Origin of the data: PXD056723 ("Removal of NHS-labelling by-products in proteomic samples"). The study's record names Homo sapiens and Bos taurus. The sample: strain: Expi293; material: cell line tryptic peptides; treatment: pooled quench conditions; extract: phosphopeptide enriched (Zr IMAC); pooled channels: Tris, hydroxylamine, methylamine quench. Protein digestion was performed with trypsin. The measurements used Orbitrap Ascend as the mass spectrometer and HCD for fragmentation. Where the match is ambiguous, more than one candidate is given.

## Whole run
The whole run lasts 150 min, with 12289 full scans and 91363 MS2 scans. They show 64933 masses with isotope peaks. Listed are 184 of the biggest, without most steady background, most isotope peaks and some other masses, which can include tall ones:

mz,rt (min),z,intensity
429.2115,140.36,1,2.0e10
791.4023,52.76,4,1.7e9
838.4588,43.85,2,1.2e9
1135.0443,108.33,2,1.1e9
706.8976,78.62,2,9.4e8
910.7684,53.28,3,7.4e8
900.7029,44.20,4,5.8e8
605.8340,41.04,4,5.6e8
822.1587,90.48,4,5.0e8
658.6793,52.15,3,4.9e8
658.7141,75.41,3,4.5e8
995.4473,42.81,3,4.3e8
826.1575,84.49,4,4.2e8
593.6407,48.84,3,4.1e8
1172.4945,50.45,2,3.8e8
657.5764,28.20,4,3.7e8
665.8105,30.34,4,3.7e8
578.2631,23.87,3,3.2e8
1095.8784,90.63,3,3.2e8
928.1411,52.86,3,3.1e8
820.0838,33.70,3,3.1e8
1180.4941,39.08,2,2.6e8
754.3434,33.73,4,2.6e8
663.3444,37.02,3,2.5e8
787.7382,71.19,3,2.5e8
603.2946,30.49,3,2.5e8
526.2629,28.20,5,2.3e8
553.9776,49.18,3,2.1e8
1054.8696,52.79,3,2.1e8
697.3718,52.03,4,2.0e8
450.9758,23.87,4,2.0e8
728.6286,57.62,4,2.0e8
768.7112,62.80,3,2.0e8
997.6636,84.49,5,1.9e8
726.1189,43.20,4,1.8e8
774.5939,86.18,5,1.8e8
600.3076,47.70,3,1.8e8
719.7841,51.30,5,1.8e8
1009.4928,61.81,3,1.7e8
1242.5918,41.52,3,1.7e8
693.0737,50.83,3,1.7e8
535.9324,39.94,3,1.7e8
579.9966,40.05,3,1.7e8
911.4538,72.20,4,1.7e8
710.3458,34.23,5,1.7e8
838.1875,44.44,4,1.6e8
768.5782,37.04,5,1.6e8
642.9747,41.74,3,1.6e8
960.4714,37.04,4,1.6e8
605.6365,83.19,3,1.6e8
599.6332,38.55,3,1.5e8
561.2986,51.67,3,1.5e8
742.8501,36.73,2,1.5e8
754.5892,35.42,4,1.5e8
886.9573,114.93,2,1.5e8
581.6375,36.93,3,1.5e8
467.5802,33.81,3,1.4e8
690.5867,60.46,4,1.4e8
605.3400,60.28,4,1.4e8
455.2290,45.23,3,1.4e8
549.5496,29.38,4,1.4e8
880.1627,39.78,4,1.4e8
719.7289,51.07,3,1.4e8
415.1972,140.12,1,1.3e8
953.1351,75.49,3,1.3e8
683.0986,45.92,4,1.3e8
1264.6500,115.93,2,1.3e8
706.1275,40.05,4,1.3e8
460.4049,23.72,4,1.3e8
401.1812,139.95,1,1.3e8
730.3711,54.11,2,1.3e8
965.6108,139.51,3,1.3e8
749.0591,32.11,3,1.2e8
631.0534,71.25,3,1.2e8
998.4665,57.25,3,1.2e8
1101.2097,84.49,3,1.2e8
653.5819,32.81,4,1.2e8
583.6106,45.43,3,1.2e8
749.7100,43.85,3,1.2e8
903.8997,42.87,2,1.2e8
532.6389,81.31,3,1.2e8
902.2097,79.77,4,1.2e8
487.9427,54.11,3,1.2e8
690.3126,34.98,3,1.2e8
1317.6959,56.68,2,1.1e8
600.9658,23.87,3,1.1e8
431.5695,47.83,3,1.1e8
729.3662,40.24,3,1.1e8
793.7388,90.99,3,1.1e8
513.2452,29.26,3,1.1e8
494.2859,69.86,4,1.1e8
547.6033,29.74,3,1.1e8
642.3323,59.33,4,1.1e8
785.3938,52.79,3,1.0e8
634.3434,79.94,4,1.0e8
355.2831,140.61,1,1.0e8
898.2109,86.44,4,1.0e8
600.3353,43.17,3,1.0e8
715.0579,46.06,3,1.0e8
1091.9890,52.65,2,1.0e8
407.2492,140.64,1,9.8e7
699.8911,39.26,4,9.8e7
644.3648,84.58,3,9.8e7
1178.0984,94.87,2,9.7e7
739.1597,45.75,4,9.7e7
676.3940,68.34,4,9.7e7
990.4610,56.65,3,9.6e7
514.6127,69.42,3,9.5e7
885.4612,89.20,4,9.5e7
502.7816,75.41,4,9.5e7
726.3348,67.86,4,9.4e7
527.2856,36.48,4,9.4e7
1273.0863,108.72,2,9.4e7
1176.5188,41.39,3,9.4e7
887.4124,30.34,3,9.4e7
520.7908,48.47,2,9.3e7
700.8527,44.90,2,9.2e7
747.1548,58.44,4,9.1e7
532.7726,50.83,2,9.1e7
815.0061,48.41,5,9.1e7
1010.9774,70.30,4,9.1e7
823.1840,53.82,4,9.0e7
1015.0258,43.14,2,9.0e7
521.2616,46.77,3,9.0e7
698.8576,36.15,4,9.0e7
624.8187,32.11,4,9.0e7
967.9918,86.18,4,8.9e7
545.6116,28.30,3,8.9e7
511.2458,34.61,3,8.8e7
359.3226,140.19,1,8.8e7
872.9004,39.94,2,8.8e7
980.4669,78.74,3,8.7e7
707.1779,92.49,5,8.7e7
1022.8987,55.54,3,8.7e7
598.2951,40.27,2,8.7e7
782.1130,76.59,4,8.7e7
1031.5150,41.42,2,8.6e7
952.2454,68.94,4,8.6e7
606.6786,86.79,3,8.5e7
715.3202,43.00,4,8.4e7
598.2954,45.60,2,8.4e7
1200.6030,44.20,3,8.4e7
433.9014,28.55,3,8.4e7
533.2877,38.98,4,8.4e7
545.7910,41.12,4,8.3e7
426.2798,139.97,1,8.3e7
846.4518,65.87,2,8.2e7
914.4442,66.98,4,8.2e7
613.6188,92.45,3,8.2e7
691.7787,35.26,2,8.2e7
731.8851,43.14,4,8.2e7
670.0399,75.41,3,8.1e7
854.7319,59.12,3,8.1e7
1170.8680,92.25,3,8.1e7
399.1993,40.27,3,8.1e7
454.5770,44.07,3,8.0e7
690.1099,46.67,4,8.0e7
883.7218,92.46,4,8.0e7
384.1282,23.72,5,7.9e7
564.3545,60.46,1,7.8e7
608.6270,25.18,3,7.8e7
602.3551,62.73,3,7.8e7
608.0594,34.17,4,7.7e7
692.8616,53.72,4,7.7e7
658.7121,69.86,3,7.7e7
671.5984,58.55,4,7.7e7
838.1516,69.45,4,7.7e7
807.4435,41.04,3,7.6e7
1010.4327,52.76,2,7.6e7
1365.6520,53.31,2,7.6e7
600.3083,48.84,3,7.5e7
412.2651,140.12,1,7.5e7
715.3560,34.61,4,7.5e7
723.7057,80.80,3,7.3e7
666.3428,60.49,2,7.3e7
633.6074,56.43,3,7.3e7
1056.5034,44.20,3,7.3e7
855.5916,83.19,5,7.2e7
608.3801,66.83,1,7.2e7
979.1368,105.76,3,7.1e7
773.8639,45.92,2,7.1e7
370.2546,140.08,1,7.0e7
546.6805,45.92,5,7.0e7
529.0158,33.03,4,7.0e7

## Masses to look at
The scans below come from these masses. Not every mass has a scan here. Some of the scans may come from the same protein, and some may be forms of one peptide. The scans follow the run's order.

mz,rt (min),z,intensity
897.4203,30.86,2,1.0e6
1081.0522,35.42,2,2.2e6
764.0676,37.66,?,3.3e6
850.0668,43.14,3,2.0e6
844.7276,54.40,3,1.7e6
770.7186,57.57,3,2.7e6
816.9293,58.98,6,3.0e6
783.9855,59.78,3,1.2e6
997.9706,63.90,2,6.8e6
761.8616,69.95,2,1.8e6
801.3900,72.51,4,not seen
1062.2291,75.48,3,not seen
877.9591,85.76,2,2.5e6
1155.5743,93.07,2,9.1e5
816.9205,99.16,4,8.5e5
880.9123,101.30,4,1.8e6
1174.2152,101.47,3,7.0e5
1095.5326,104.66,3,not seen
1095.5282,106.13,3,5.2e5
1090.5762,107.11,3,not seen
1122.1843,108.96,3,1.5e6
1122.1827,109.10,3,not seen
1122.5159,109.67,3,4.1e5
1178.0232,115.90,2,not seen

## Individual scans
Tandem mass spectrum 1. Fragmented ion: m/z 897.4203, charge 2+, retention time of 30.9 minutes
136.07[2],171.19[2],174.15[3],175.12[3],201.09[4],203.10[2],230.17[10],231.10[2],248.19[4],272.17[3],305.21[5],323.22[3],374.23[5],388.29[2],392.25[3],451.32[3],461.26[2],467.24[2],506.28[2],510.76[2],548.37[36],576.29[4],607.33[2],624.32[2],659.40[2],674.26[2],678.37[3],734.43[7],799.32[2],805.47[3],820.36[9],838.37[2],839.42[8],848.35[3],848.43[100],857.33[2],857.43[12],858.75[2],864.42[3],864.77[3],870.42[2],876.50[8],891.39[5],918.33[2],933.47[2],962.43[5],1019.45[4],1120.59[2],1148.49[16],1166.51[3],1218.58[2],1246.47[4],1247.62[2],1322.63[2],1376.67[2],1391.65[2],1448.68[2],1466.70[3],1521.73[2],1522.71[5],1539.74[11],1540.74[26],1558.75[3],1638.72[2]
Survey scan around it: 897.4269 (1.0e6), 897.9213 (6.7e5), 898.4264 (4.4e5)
Interpretation: (+304.21)-S(+79.97)SDEDAAGEPK(+304.21) - probable, 90%; or (+304.21)-SS(+79.97)DEDAAGEPK(+304.21) - outside chance, 5%
The site of the modification is ambiguous.
Annotated peaks, assuming the first: p-H3PO4++ 848.43 | y2 548.37 | b9-H3PO4 1148.49 | b5-H3PO4 820.36 | y6 876.50 | y4 734.43 | whole tag 305.21 | b7-H3PO4 962.43 | b6-H3PO4 891.39 | b8-H3PO4 1019.45 | b9 1246.47 | b3-H3PO4 576.29 | y5 805.47 | y1 451.32 | y3-H2O 659.40 | y10 1322.63 | b5 918.33 | y9-NH3 1218.58 | b3 674.26 | b2-H3PO4 461.26

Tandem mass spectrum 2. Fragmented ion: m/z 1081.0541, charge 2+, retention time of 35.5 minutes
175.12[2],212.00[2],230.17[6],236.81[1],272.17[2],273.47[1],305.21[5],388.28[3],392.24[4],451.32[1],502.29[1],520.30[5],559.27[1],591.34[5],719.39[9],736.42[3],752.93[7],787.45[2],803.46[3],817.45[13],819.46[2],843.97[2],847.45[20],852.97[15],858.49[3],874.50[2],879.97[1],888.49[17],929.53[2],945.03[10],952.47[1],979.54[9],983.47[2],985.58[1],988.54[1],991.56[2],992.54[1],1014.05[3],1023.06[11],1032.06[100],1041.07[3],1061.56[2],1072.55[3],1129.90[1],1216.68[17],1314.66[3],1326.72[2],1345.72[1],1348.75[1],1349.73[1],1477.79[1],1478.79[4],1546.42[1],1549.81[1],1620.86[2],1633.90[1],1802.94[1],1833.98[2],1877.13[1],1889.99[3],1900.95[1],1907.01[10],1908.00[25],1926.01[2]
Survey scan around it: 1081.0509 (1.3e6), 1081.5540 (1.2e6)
Interpretation: (+304.21)-SQAQQPQK(+304.21)EAALS(+79.97)S - probable, 90%; or (+304.21)-SQAQQPQK(+304.21)EAALSS(+79.97) - outside chance, 10%
The site of the modification is ambiguous.
Annotated peaks, assuming the first: p-H3PO4++ 1032.06 | b5 847.45 | y9-H3PO4 1216.68 | b11++ 888.49 | b10++ 852.97 | b9++ 817.45 | b12++ 945.03 | b13-H3PO4++ 979.54 | b4 719.39 | b8++ 752.93 | b2 520.30 | b3 591.34 | whole tag 305.21 | b1 392.24 | y9 1314.66 | b7 1072.55 | int. PQK(+304.21)EA 858.49 | y7-H3PO4 991.56 | a5 819.46 | int. PQK(+304.21)EAA 929.53 | int. PQK(+304.21)E 787.45 | b10-H2O++ 843.97 | b9 1633.90 | b2-H2O 502.29 | y6-H3PO4 559.27 | b11-NH3++ 879.97

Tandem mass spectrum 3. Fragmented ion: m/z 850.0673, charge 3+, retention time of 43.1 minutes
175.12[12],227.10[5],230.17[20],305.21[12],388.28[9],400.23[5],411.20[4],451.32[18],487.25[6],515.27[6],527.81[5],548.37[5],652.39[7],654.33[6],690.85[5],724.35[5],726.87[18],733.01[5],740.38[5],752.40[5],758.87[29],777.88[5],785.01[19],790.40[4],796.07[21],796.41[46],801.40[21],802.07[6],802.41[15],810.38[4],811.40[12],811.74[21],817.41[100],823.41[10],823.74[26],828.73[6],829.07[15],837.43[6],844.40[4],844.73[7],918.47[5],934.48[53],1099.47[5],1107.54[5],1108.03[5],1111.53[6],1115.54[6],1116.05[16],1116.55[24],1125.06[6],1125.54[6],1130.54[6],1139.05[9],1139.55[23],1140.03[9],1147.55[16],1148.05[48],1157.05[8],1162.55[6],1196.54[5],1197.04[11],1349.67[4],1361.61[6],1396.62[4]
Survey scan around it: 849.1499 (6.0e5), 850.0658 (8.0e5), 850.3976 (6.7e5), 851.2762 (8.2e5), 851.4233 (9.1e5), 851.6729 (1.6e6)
Interpretation: (+42.01)-M(+15.99)ERPEEGK(+304.21)QS(+79.97)PPPQPWGR - probable, 90%
Annotated peaks: p-H3PO4+++ 817.41 | y8 934.48 | b10-H3PO4++ 758.87 | y16++ 2nd isotope 1116.55 | y16++ isotope 1116.05 | p-CH4SO+++ isotope 829.07 | y1 175.12 | whole tag 305.21 | p-CH4SO+++ 828.73 | y16++ 1115.54 | y4 515.27 | y7 837.43 | b9++ 724.35 | y6 740.38 | b3-CH4SO 411.20

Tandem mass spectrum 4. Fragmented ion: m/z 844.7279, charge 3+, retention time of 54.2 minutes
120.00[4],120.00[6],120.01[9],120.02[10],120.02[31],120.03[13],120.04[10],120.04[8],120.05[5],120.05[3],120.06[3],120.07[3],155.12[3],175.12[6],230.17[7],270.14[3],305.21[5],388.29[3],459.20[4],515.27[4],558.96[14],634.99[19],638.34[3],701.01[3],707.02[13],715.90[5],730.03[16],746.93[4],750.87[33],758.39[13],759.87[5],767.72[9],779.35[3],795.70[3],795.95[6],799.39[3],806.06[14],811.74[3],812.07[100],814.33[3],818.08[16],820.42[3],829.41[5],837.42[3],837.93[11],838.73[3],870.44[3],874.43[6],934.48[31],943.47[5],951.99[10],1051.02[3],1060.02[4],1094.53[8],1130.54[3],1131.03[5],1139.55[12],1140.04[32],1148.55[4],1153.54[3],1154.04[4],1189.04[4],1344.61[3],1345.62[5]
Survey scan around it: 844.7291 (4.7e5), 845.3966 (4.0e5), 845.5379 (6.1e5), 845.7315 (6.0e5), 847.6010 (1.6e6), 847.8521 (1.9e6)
Compared with scan 3, this peptide measures about 16.02 Da lighter. Recurring here: scan 3's y1, y4, y7 and y8.
Interpretation: (+42.01)-MERPEEGK(+304.21)QS(+79.97)PPPQPWGR - probable, 90%
Annotated peaks: p-H3PO4+++ 812.07 | b10-H3PO4++ 750.87 | y8 934.48 | y1 175.12 | b17-H3PO4++ isotope 1131.03 | whole tag 305.21 | y4 515.27 | b3 459.20 | y7 837.42 | b6 814.33 | p-H2O+++ 838.73 | b17-H3PO4++ 1130.54 | b11-H3PO4++ 799.39

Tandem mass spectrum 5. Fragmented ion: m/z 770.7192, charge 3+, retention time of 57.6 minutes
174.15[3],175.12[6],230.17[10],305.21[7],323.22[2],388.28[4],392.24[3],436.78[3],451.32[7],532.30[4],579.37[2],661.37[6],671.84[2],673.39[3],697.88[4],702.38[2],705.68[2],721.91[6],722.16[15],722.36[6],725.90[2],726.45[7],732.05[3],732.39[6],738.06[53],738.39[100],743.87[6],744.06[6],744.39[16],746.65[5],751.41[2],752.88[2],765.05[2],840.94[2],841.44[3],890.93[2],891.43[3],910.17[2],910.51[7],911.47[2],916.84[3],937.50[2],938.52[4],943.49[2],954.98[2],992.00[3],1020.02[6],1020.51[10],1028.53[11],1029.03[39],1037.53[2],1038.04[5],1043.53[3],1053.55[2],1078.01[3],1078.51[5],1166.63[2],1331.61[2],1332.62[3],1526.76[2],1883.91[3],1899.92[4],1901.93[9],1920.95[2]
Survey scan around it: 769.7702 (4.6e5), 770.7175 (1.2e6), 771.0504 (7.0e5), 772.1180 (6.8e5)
Interpretation: (+304.21)-SAS(+79.97)TEELRNPDFQK(+304.21) - probable, 95%
Annotated peaks: p-H3PO4+++ isotope 738.39 | p-H3PO4+++ 738.06 | whole tag 305.21 | y1 451.32 | y3 726.45 | y8++ 661.37 | b11-H3PO4++ 743.87 | b3-H3PO4 532.30 | y5 938.52 | y11++ isotope 841.44 | b1 392.24 | b6-H3PO4 891.43 | y9++ 725.90 | p-NH3+++ 765.05 | y2 579.37 | y11++ 840.94

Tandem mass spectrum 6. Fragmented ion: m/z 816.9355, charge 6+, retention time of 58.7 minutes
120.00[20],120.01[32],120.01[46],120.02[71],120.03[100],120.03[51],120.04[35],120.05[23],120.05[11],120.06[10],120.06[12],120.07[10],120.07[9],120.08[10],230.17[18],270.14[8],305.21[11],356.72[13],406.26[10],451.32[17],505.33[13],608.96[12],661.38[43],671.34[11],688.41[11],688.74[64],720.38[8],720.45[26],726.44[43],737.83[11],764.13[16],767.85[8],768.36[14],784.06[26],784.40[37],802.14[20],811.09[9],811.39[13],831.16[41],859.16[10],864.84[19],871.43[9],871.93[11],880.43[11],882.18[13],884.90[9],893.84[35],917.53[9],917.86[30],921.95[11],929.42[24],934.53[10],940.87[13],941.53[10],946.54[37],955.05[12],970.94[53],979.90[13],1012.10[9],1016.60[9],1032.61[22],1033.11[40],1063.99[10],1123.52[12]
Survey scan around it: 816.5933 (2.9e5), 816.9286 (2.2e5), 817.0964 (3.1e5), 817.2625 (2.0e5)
Interpretation: (+304.21)-TVSS(+79.97)PPTS(+79.97)PRPGSAATASTSTSNIIPPRHQK(+304.21)PAGAPATK(+304.21) - uncertain, 60%; or (+304.21)-TVS(+79.97)SPPTS(+79.97)PRPGSAATASTSTSNIIPPRHQK(+304.21)PAGAPATK(+304.21) - outside chance, 15%; or (+304.21)-TVSS(+79.97)PPT(+79.97)SPRPGSAATASTSTSNIIPPRHQK(+304.21)PAGAPATK(+304.21) - outside chance, 5%
The site of the modification is ambiguous.
Annotated peaks, assuming the first: y14+++ 688.74 | b16-H2O++ 970.94 | y15+++ 726.44 | b4-H3PO4 661.38 | y18+++ 831.16 | y14++ isotope 1033.11 | y20+++ 893.84 | y4 720.45 | b15++ 929.42 | y14++ 1032.61 | y17+++ 802.14 | y19+++ 864.84 | y1 451.32 | y16+++ 764.13 | b2 505.33 | b8-H3PO4 1123.52 | b10++ 737.83 | whole tag 305.21 | b15-H3PO4++ 880.43 | b1 406.26 | y8 1016.60 | b14-H2O++ 884.90 | int. PAT 270.14

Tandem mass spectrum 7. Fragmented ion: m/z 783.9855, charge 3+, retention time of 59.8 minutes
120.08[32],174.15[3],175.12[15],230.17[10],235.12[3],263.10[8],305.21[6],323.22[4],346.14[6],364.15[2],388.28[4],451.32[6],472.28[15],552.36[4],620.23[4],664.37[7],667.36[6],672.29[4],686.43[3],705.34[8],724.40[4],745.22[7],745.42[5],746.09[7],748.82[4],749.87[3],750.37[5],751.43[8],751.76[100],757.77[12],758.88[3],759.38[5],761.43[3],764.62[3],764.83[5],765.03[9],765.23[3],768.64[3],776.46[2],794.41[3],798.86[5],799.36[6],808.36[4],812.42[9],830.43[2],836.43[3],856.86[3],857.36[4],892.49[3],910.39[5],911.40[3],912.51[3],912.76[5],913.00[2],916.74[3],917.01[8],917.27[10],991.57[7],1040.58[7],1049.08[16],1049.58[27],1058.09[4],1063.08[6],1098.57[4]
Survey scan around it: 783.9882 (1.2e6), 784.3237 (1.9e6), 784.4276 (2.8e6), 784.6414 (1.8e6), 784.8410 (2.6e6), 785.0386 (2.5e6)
Interpretation: (+42.01)-MFDTTPHSGRST(+79.97)PSSS(+79.97)PSLR - outside chance, 10%; or (+42.01)-MFDTTPHSGRS(+79.97)TPSSS(+79.97)PSLR - outside chance, 10%; or (+42.01)-MFDTTPHSGRS(+79.97)T(+79.97)PSSSPSLR - outside chance, 5%
The site of the modification is ambiguous.
Annotated peaks, assuming the first: imm F 120.08 | y4 472.28 | y1 175.12 | y8-H3PO4 812.42 | y8 910.39 | b5-H2O 620.23 | y15++ isotope 857.36 | y15++ 856.86

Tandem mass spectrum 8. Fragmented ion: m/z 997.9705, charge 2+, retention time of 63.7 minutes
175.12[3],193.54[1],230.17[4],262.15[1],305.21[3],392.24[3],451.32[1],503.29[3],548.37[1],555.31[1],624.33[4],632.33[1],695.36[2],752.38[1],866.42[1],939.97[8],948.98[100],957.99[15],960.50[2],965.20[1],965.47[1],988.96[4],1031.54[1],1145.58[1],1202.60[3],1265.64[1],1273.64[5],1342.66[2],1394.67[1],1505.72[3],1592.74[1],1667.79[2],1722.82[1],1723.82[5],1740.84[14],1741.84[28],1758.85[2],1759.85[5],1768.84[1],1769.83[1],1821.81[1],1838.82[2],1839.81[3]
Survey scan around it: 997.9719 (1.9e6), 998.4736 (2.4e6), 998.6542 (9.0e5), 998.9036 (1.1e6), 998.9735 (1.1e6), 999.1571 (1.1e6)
Interpretation: (+304.21)-SYS(+79.97)AGNASQLEQLSR - secure, 99%
Annotated peaks: p-H3PO4++ 948.98 | y12 1273.64 | b3-H3PO4 624.33 | p-H2O++ 988.96 | y14-H3PO4 1505.72 | y11 1202.60 | b1 392.24 | y1 175.12 | whole tag 305.21 | y4 503.29 | y8 960.50 | y13-H3PO4 1342.66 | b4-H3PO4 695.36 | y9 1031.54 | b2 555.31 | b11-H3PO4 1394.67 | b10-H3PO4 1265.64 | y10 1145.58 | y5 632.33 | b5-H3PO4 752.38 | y2 262.15 | b6-H3PO4 866.42

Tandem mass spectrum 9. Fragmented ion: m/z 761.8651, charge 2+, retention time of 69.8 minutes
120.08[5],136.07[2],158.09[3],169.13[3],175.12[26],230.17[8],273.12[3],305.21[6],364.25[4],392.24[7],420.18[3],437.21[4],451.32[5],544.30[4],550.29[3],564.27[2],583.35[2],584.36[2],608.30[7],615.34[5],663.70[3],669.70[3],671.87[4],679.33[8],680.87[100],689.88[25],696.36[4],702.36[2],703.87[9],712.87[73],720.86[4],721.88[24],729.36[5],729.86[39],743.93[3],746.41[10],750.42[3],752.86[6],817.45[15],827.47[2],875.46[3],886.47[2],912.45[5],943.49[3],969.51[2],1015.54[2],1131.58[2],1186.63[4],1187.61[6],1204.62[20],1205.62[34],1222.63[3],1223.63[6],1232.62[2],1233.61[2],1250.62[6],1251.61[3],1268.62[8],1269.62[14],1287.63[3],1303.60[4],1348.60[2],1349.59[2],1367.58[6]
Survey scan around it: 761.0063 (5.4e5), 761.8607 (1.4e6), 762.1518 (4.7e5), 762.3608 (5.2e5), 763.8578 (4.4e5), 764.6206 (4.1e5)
Interpretation: (+304.21)-SM(+15.99)S(+79.97)APVIFDR - secure, 98%
Annotated peaks: p-H3PO4++ 712.87 | p-CH4SO++ 729.86 | y1 175.12 | y7 817.45 | y6 746.41 | b4-H3PO4 679.33 | b3-H3PO4 608.30 | b1 392.24 | b9-H3PO4 1250.62 | p-H2O++ 752.86 | whole tag 305.21 | imm F 120.08 | a1 364.25 | y3 437.21 | y4 550.29 | y3-NH3 420.18 | b6-H3PO4 875.46 | y1-NH3 158.09 | y2-NH3 273.12 | y8-H3PO4 886.47 | b9 isotope 1349.59 | b9 1348.60

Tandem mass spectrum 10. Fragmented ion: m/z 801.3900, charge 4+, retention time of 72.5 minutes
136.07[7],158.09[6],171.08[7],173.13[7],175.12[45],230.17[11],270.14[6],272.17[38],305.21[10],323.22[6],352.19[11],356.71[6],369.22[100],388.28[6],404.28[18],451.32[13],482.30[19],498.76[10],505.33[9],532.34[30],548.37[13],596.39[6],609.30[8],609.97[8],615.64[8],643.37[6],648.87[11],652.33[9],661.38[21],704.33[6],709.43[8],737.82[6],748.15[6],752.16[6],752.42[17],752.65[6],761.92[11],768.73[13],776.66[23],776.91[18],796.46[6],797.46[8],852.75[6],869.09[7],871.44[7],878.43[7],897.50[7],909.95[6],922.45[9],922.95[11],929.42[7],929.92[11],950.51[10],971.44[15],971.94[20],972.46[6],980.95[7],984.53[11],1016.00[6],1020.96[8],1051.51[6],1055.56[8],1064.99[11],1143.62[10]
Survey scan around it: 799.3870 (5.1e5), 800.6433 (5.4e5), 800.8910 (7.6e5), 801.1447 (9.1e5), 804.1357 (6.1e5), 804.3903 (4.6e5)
Interpretation: (+304.21)-TVSS(+79.97)PPTS(+79.97)PRPGSAATASTSTSNIIPPR picked at isotope +1 - uncertain, 50%; or (+304.21)-TVS(+79.97)SPPTS(+79.97)PRPGSAATASTSTSNIIPPR picked at isotope +1 - outside chance, 10%; or (+304.21)-TVSS(+79.97)PPTSPRPGS(+79.97)AATASTSTSNIIPPR picked at isotope +1 - outside chance, 10%; or (+304.21)-TVSS(+79.97)PPT(+79.97)SPRPGSAATASTSTSNIIPPR picked at isotope +1 - outside chance, 5%
The site of the modification is ambiguous.
Annotated peaks, assuming the first: y3 369.22 | y1 175.12 | y2 272.17 | b4-H3PO4 661.38 | b16-NH3++ isotope 971.94 | y4 482.30 | b16-NH3++ 971.44 | b15++ isotope 929.92 | y3-NH3 352.19 | y9 984.53 | whole tag 305.21 | b2 505.33 | y7 isotope 797.46 | y6 709.43 | b15++ 929.42 | y8 897.50 | y1-NH3 158.09 | y7 796.46 | b10++ 737.82

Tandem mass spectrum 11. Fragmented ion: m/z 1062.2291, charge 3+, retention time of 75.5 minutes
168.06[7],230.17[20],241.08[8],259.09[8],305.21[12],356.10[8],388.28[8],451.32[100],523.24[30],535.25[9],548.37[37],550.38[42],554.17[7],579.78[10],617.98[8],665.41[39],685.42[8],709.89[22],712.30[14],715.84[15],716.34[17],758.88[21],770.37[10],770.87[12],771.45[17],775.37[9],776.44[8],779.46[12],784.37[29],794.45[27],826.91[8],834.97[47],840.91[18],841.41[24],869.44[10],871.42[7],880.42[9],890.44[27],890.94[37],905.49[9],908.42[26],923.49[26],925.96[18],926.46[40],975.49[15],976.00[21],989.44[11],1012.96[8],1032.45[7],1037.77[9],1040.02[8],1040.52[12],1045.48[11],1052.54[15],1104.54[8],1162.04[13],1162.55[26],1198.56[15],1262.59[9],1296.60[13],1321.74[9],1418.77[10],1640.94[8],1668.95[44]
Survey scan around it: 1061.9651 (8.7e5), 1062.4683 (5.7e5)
Interpretation: (+304.21)-K(+304.21)LQVYEGGGQPPPQDLPGS(+79.97)PK(+304.21) - probable, 90%
Annotated peaks: y1 451.32 | b10++ 834.97 | b10 1668.95 | y2 548.37 | y11-H3PO4++ 709.89 | y11++ 758.88 | y5-H3PO4 771.45 | whole tag 305.21 | y17-H2O++ 1045.48 | y5 869.44 | int. PPPQD 535.25 | y10-H3PO4 1321.74 | b6++ 685.42 | a10 1640.94 | y14-NH3++ 871.42

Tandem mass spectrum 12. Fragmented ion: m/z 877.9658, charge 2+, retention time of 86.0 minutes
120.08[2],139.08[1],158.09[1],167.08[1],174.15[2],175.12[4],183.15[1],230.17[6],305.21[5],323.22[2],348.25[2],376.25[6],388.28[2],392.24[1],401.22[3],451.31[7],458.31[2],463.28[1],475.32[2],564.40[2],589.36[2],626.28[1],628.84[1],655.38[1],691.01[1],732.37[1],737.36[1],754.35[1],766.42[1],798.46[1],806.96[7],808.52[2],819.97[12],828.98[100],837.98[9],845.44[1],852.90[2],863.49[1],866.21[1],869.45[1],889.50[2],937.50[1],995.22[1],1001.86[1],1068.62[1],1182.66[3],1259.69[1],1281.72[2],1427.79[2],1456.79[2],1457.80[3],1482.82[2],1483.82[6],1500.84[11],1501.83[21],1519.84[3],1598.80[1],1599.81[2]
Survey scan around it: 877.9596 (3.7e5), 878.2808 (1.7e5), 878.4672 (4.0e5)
Interpretation: (+304.21)-AVNTQALS(+79.97)GAGILR - secure, 99%
Annotated peaks: p-H3PO4++ 828.98 | b1 376.25 | whole tag 305.21 | y1 175.12 | y12-H3PO4 1182.66 | y13-H3PO4 1281.72 | b2 475.32 | a1 348.25 | y4 458.31 | b6 889.50 | b3 589.36 | p-NH3++ 869.45 | y1-NH3 158.09 | y7-H3PO4 655.38

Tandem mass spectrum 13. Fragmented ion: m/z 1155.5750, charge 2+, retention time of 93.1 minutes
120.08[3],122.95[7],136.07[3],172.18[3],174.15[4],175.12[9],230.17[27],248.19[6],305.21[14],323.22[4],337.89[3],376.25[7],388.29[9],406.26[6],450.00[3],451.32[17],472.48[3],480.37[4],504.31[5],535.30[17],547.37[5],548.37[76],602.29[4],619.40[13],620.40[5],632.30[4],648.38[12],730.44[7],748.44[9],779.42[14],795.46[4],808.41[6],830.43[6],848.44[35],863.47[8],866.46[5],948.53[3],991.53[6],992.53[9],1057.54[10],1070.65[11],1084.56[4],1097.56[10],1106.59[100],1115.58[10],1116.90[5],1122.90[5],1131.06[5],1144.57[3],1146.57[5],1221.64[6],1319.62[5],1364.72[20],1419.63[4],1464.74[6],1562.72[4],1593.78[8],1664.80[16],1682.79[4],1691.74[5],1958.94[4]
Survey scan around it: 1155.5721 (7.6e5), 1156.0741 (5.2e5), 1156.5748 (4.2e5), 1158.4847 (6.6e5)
Interpretation: (+304.21)-TEIMS(+79.97)PLYQDEAPK(+304.21) - secure, 99%
Annotated peaks: p-H3PO4++ 1106.59 | y2 548.37 | b5-H3PO4 848.44 | y9 1364.72 | y1 451.32 | b2 535.30 | b12-H3PO4 1664.80 | b4 779.42 | whole tag 305.21 | y3 619.40 | b3 648.38 | y4 748.44 | y5 863.47 | b11-H3PO4 1593.78 | y4-H2O 730.44 | b10-H3PO4 1464.74 | b8-H3PO4 1221.64 | b1 406.26 | y6 991.53 | b8 1319.62 | p-H2O++ 1146.57 | b11 1691.74 | imm Y 136.07

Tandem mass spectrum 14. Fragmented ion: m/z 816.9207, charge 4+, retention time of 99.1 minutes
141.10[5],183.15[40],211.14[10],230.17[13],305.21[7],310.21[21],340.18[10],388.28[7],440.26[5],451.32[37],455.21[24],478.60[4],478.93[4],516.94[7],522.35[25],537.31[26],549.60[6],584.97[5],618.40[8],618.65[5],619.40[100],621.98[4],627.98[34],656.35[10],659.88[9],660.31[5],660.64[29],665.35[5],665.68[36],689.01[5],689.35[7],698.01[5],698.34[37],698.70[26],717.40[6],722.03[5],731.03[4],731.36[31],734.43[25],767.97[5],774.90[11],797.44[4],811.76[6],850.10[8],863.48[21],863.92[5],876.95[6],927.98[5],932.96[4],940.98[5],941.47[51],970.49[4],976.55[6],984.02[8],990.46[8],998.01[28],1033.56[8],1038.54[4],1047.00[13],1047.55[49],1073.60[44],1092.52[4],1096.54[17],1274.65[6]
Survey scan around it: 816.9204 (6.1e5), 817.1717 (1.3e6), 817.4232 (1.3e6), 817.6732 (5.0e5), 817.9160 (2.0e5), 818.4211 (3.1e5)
Interpretation: (+304.21)-SRGPK(+304.21)S(+79.97)DDDGFEIVPIEDPAK(+304.21) - favoured, 65%; or (+304.21)-S(+79.97)RGPK(+304.21)SDDDGFEIVPIEDPAK(+304.21) - outside chance, 30%
The site of the modification is ambiguous.
Annotated peaks, assuming the first: y3 619.40 | b12-H3PO4++ 941.47 | b14-H3PO4++ 1047.55 | y7 1073.60 | int. PI-CO 183.15 | y1 451.32 | b13+++ 698.34 | b14+++ 731.36 | b12+++ 660.64 | b13-H3PO4++ 998.01 | y7++ 537.31 | y2 522.35 | y4 734.43 | int. PIED 455.21 | y3++ 310.21 | y5 863.48 | b14++ 1096.54 | b13++ 1047.00 | b9-H3PO4++ 774.90 | int. PI 211.14 | int. PIE 340.18 | b7-H3PO4++ 659.88 | b12++ 990.46 | whole tag 305.21 | y6 976.55 | b18-H3PO4++ 1274.65 | b11-H3PO4++ 876.95 | b9+++ 549.60 | b8-H3PO4++ 717.40

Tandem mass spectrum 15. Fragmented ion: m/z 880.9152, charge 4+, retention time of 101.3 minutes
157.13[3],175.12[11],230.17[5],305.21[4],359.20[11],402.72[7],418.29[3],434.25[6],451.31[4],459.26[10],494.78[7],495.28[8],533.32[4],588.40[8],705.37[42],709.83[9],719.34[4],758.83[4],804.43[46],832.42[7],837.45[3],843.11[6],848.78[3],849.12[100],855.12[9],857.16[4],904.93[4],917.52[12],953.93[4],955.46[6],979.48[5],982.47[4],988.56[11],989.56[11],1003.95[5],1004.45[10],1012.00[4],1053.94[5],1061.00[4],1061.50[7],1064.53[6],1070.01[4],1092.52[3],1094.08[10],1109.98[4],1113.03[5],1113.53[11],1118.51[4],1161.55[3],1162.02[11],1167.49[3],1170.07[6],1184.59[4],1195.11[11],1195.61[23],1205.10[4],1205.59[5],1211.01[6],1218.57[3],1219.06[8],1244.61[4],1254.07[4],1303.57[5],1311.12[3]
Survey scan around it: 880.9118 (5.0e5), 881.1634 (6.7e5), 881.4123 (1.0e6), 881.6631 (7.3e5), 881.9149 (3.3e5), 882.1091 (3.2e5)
Interpretation: (+304.21)-EVGDVIALSDITS(+79.97)SGAADRSQEPS(+79.97)PVGSRR - outside chance, 15%; or (+304.21)-EVGDVIALSDITSSGAADRS(+79.97)QEPS(+79.97)PVGSRR - outside chance, 15%; or (+304.21)-EVGDVIALSDITSS(+79.97)GAADRSQEPS(+79.97)PVGSRR - outside chance, 10%; or (+304.21)-EVGDVIALSDITS(+79.97)SGAADRSQEPSPVGS(+79.97)RR - outside chance, 10%
The site of the modification is ambiguous.
Annotated peaks, assuming the first: b5 804.43 | b4 705.37 | b6 917.52 | b7 isotope 989.56 | b19-NH3++ isotope 1113.53 | y1 175.12 | b7 988.56 | y19-H3PO4++ isotope 1004.45 | b1 434.25 | y19-H3PO4++ 1003.95 | b19-NH3++ 1113.03 | whole tag 305.21 | b22-H3PO4++ 1244.61 | b2 533.32 | y8-H3PO4 837.45

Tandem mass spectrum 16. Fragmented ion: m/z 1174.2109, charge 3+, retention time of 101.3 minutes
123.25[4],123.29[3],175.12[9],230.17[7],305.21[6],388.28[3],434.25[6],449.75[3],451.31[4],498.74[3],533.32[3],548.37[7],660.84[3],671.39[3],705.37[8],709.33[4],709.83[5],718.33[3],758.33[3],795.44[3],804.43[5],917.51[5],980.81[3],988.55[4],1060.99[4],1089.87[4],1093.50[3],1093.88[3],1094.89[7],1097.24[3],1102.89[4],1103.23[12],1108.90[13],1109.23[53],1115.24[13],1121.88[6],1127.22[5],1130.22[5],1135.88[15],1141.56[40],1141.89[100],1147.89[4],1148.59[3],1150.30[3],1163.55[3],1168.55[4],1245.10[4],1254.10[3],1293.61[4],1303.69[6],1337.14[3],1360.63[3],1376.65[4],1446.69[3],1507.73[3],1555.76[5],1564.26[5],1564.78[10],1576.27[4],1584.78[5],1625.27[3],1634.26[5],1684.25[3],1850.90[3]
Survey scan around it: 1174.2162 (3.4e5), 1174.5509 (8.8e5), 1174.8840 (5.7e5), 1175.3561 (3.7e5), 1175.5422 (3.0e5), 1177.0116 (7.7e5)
Interpretation: (+304.21)-EVGDVIALSDITSSGAADRS(+79.97)QEPS(+79.97)PVGSRR - uncertain, 55%; or (+304.21)-EVGDVIALSDITS(+79.97)SGAADRSQEPS(+79.97)PVGSRR - outside chance, 10%; or (+304.21)-EVGDVIALSDITSS(+79.97)GAADRSQEPS(+79.97)PVGSRR - outside chance, 10%
The site of the modification is ambiguous.
Annotated peaks, assuming the first: p-H3PO4+++ isotope 1141.89 | p-H3PO4+++ 1141.56 | y1 175.12 | b4 705.37 | b1 434.25 | b10 1303.69 | whole tag 305.21 | y12-H3PO4++ isotope 709.83 | b6 917.51 | b5 804.43 | y12-H3PO4++ 709.33 | b7 988.55 | b24-H3PO4++ 1376.65 | b22++ 1293.61 | y6 671.39 | y12++ 758.33 | b2 533.32

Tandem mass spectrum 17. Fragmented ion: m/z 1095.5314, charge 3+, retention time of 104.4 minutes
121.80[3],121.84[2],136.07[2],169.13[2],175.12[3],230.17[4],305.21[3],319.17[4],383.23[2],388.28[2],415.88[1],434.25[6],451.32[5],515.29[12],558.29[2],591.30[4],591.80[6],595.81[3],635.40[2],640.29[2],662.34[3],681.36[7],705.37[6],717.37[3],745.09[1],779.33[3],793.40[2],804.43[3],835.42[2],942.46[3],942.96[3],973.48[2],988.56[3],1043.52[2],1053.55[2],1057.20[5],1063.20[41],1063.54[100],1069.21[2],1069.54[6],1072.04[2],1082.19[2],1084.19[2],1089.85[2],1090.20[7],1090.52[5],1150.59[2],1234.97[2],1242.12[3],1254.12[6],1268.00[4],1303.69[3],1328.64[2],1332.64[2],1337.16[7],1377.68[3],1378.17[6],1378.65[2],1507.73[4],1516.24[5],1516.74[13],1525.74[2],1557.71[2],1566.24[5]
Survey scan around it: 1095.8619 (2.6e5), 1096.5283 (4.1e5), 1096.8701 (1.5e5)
Interpretation: (+304.21)-EVGDVIALSDITSSGAADRSQEPS(+79.97)PVGSR - probable, 90%
Annotated peaks: y5 515.29 | y7-H3PO4 681.36 | p-NH3+++ isotope 1090.20 | b1 434.25 | b4 705.37 | y11-H3PO4++ isotope 591.80 | y11-H3PO4++ 591.30 | y3 319.17 | y19-H3PO4++ isotope 942.96 | b5 804.43 | y1 175.12 | b10 1303.69 | b7 988.56 | y7 779.33 | y19-H3PO4++ 942.46 | whole tag 305.21 | y11++ 640.29 | p-NH3+++ 1089.85

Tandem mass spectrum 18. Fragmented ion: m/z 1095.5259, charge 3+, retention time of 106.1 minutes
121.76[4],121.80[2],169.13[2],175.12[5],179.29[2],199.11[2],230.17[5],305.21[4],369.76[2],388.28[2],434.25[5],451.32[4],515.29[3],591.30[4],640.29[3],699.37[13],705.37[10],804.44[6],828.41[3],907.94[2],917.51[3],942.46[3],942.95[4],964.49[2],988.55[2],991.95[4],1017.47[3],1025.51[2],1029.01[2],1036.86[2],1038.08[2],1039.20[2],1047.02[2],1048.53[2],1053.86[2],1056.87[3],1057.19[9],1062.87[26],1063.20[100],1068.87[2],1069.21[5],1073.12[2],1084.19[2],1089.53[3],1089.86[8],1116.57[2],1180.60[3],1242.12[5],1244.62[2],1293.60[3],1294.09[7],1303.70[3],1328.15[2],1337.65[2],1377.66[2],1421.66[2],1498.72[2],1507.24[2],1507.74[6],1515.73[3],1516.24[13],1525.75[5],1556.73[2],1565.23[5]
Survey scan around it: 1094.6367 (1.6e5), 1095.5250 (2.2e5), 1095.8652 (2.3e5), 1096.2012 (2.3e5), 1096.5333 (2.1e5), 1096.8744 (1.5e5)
The same precursor as scan 17, but 2 min later. A modification may sit on another residue here, which would move the fragments between the two sites. The peaks in common include that scan's b1, b4, b5, b7, b10, y1, y5 and y11++.
Interpretation: (+304.21)-EVGDVIALSDITSSGAADRS(+79.97)QEPSPVGSR - probable, 90%
Annotated peaks: p-H3PO4+++ 1062.87 | y7 699.37 | b4 705.37 | p-NH3+++ 1089.86 | b22++ isotope 1294.09 | b5 804.44 | b1 434.25 | y1 175.12 | y19-H3PO4++ isotope 942.95 | y11-H3PO4++ 591.30 | whole tag 305.21 | y8 828.41 | y11++ 640.29 | p-H2O+++ 1089.53 | b6 917.51 | b10 1303.70 | y5 515.29 | y19-H3PO4++ 942.46 | b22++ 1293.60 | b7 988.55 | b22-H3PO4++ 1244.62

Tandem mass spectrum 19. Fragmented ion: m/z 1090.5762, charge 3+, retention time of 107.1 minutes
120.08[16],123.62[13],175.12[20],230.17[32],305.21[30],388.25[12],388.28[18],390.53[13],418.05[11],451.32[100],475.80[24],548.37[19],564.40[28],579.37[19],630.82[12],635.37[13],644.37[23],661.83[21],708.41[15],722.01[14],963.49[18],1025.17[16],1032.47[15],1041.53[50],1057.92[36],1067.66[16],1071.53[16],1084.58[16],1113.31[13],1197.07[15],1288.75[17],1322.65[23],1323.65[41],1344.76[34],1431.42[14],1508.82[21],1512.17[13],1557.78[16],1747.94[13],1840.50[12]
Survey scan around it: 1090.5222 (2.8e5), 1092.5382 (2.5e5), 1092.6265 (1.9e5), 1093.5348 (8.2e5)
Interpretation: no reliable match

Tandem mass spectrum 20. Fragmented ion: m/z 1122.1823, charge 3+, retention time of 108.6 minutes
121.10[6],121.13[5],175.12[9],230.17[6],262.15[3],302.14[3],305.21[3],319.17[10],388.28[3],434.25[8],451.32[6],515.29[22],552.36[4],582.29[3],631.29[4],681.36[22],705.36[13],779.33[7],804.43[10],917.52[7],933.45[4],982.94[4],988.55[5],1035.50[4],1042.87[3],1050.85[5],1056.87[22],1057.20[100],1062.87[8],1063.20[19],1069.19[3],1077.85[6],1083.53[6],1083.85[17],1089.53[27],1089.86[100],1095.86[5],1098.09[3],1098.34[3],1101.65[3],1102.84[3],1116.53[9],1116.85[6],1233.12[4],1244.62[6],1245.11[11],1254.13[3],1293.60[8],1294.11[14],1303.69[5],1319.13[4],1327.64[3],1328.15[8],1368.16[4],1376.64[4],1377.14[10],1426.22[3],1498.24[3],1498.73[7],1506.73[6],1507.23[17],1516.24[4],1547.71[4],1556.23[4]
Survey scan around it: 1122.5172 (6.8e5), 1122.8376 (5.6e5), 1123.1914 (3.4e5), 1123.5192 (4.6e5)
Compared with scan 17, this peptide measures about 79.95 Da heavier. Shared peaks include scan 17's b4, b5, b7, b10, y1, y3, y5 and y7.
Interpretation: (+304.21)-EVGDVIALSDITSSGAADRS(+79.97)QEPS(+79.97)PVGSR - favoured, 65%; or (+304.21)-EVGDVIALSDITSS(+79.97)GAADRSQEPS(+79.97)PVGSR - outside chance, 10%; or (+304.21)-EVGDVIALSDITS(+79.97)SGAADRSQEPS(+79.97)PVGSR - outside chance, 10%
The site of the modification is ambiguous.
Annotated peaks, assuming the first: p-H3PO4+++ isotope 1089.86 | p-H3PO4+++ 1089.53 | y7-H3PO4 681.36 | y5 515.29 | b22++ isotope 1294.11 | b4 705.36 | b22-H3PO4++ isotope 1245.11 | b24-H3PO4++ isotope 1377.14 | y3 319.17 | b5 804.43 | y1 175.12 | b1 434.25 | b22++ 1293.60 | y7 779.33 | b6 917.52 | b22-H3PO4++ 1244.62 | b7 988.55 | b10 1303.69 | b24-H3PO4++ 1376.64 | whole tag 305.21 | y2 262.15 | y3-NH3 302.14

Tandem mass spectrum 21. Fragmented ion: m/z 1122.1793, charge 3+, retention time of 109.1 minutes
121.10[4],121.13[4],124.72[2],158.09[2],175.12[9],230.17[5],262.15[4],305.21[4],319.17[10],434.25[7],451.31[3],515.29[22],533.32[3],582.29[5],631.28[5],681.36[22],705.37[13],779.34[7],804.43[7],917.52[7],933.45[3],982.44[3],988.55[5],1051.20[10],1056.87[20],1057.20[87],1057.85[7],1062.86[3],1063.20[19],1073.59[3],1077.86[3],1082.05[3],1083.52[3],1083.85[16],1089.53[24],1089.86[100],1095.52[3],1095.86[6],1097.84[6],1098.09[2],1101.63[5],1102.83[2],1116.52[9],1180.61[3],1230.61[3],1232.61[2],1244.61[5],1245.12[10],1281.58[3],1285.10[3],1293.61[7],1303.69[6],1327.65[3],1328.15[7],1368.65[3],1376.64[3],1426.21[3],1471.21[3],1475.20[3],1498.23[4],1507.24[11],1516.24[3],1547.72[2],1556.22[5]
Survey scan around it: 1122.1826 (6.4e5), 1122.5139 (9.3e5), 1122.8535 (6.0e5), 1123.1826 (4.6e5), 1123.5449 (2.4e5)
Relative to scan 17, this peptide measures about 79.94 Da heavier. Shared peaks include scan 17's b4, b5, b7, b10, y1, y3, y5 and y7.
Interpretation: (+304.21)-EVGDVIALSDITSSGAADRS(+79.97)QEPS(+79.97)PVGSR - probable, 90%
Annotated peaks: p-H3PO4+++ 1089.53 | y5 515.29 | y7-H3PO4 681.36 | b4 705.37 | y3 319.17 | b22-H3PO4++ isotope 1245.12 | y1 175.12 | b5 804.43 | b1 434.25 | b22++ 1293.61 | y7 779.34 | b6 917.52 | b10 1303.69 | b7 988.55 | b22-H3PO4++ 1244.61 | y11-H3PO4++ 631.28 | b8 1101.63 | whole tag 305.21 | y2 262.15 | b24-H3PO4++ 1376.64 | b22-NH3++ 1285.10 | b2 533.32 | y19-H3PO4++ 982.44 | y1-NH3 158.09

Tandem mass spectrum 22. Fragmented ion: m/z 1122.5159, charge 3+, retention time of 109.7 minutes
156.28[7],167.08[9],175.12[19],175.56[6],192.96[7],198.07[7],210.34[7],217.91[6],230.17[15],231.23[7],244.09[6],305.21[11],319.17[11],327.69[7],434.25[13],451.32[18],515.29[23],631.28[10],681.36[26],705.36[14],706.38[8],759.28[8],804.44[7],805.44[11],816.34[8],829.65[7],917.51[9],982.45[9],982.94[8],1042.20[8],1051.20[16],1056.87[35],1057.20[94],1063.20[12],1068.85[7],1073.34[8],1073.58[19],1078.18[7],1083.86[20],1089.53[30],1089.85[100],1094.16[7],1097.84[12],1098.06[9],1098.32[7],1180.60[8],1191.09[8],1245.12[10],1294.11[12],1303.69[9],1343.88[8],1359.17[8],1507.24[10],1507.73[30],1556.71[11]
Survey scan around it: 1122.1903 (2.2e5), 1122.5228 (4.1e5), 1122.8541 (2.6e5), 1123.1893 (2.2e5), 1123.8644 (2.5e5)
Interpretation: (+304.21)-EVGDVIALSDITSSGAADRS(+79.97)QEPS(+79.97)PVGSR picked at isotope +1 - favoured, 75%; or (+304.21)-EVGDVIALSDITSS(+79.97)GAADRSQEPS(+79.97)PVGSR picked at isotope +1 - outside chance, 5%; or (+304.21)-EVGDVIALSDITS(+79.97)SGAADRSQEPS(+79.97)PVGSR picked at isotope +1 - outside chance, 5%
The site of the modification is ambiguous.
Annotated peaks, assuming the first: p-H3PO4+++ 1089.53 | y7-H3PO4 681.36 | y5 515.29 | y1 175.12 | b4 705.36 | b1 434.25 | whole tag 305.21 | b5 isotope 805.44 | y3 319.17 | y11-H3PO4++ 631.28 | b6 917.51 | b10 1303.69 | y19-H3PO4++ 982.45 | b5 804.44

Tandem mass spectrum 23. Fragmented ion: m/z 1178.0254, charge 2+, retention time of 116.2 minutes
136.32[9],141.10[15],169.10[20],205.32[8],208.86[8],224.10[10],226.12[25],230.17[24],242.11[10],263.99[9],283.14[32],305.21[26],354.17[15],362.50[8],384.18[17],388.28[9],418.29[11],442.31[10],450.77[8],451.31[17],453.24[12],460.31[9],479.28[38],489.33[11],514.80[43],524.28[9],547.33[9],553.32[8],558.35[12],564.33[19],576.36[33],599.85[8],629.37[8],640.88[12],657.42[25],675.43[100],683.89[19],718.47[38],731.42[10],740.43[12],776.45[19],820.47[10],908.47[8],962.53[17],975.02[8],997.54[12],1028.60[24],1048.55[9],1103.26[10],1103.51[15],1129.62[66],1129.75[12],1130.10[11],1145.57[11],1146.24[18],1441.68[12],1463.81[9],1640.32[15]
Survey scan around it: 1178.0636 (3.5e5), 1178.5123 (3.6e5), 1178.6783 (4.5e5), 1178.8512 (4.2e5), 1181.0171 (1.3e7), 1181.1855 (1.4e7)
Interpretation: (+304.21)-LASS(+79.97)TDGSLQPFGDS(+79.97)PRR - outside chance, 15%; or (+304.21)-LASST(+79.97)DGSLQPFGDS(+79.97)PRR - outside chance, 15%
The site of the modification is ambiguous.
Annotated peaks, assuming the first: b3 576.36 | whole tag 305.21 | b8 1103.51 | b3-H2O 558.35 | b11 1441.68 | b2 489.33 | b1 418.29

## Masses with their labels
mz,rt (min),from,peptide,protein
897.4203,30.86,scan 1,(+304.21)-S(+79.97)SDEDAAGEPK(+304.21) (site uncertain),POLR3C
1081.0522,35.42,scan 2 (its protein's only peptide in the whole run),(+304.21)-SQAQQPQK(+304.21)EAALS(+79.97)S (site uncertain),LSM12 (rests on one peptide)
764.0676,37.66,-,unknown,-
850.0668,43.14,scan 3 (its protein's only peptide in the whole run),(+42.01)-M(+15.99)ERPEEGK(+304.21)QS(+79.97)PPPQPWGR,CHFR (rests on one peptide)
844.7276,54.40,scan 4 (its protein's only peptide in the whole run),(+42.01)-MERPEEGK(+304.21)QS(+79.97)PPPQPWGR,CHFR (rests on one peptide)
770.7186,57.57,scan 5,(+304.21)-SAS(+79.97)TEELRNPDFQK(+304.21),KANK1
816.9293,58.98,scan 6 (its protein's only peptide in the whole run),(+304.21)-TVSS(+79.97)PPTS(+79.97)PRPGSAATASTSTSNIIPPRHQK(+304.21)PAGAPATK(+304.21) (site uncertain),SRP72 (rests on one peptide)
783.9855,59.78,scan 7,(+42.01)-MFDTTPHSGRST(+79.97)PSSS(+79.97)PSLR (only a guess),"GRAMD1A, if the peptide is right"
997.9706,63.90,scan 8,(+304.21)-SYS(+79.97)AGNASQLEQLSR,KANK1
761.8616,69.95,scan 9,(+304.21)-SM(+15.99)S(+79.97)APVIFDR,SNX2
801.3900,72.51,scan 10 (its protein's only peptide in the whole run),(+304.21)-TVSS(+79.97)PPTS(+79.97)PRPGSAATASTSTSNIIPPR picked at isotope +1 (only a guess),"SRP72, if the peptide is right (rests on one peptide)"
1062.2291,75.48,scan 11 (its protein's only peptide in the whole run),(+304.21)-K(+304.21)LQVYEGGGQPPPQDLPGS(+79.97)PK(+304.21),KIF18B (rests on one peptide)
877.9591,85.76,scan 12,(+304.21)-AVNTQALS(+79.97)GAGILR,SNX2
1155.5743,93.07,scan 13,(+304.21)-TEIMS(+79.97)PLYQDEAPK(+304.21),FTSJ3
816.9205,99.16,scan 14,(+304.21)-SRGPK(+304.21)S(+79.97)DDDGFEIVPIEDPAK(+304.21) (site uncertain),FTSJ3
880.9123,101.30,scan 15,(+304.21)-EVGDVIALSDITS(+79.97)SGAADRSQEPS(+79.97)PVGSRR (only a guess),"GRAMD1A, if the peptide is right"
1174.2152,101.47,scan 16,(+304.21)-EVGDVIALSDITSSGAADRS(+79.97)QEPS(+79.97)PVGSRR (uncertain),"GRAMD1A, if the peptide is right"
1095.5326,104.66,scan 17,(+304.21)-EVGDVIALSDITSSGAADRSQEPS(+79.97)PVGSR,GRAMD1A
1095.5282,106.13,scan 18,(+304.21)-EVGDVIALSDITSSGAADRS(+79.97)QEPSPVGSR,GRAMD1A
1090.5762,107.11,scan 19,unknown,-
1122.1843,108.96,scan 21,(+304.21)-EVGDVIALSDITSSGAADRS(+79.97)QEPS(+79.97)PVGSR,GRAMD1A
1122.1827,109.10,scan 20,(+304.21)-EVGDVIALSDITSSGAADRS(+79.97)QEPS(+79.97)PVGSR (site uncertain),GRAMD1A
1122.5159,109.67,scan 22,(+304.21)-EVGDVIALSDITSSGAADRS(+79.97)QEPS(+79.97)PVGSR picked at isotope +1 (site uncertain),GRAMD1A
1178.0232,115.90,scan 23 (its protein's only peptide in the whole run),(+304.21)-LASS(+79.97)TDGSLQPFGDS(+79.97)PRR (only a guess),"GPC2, if the peptide is right (rests on one peptide)"

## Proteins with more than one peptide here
- Scans 5 and 8: 2 peptides of KN motif and ankyrin repeat domain-containing protein 1 (KANK1, Q14678). These scans cover residues 323-337 and 879-892 of its 1352 residues.
- Scans 9 and 12: 2 peptides of Sorting nexin-2 (SNX2, O60749). These scans cover residues 117-126 and 270-283 of its 519 residues.
- Scans 13 and 14: 2 peptides of pre-rRNA 2'-O-ribose RNA methyltransferase FTSJ3 (FTSJ3, Q8IY81). These scans cover residues 580-593 and 639-659 of its 847 residues.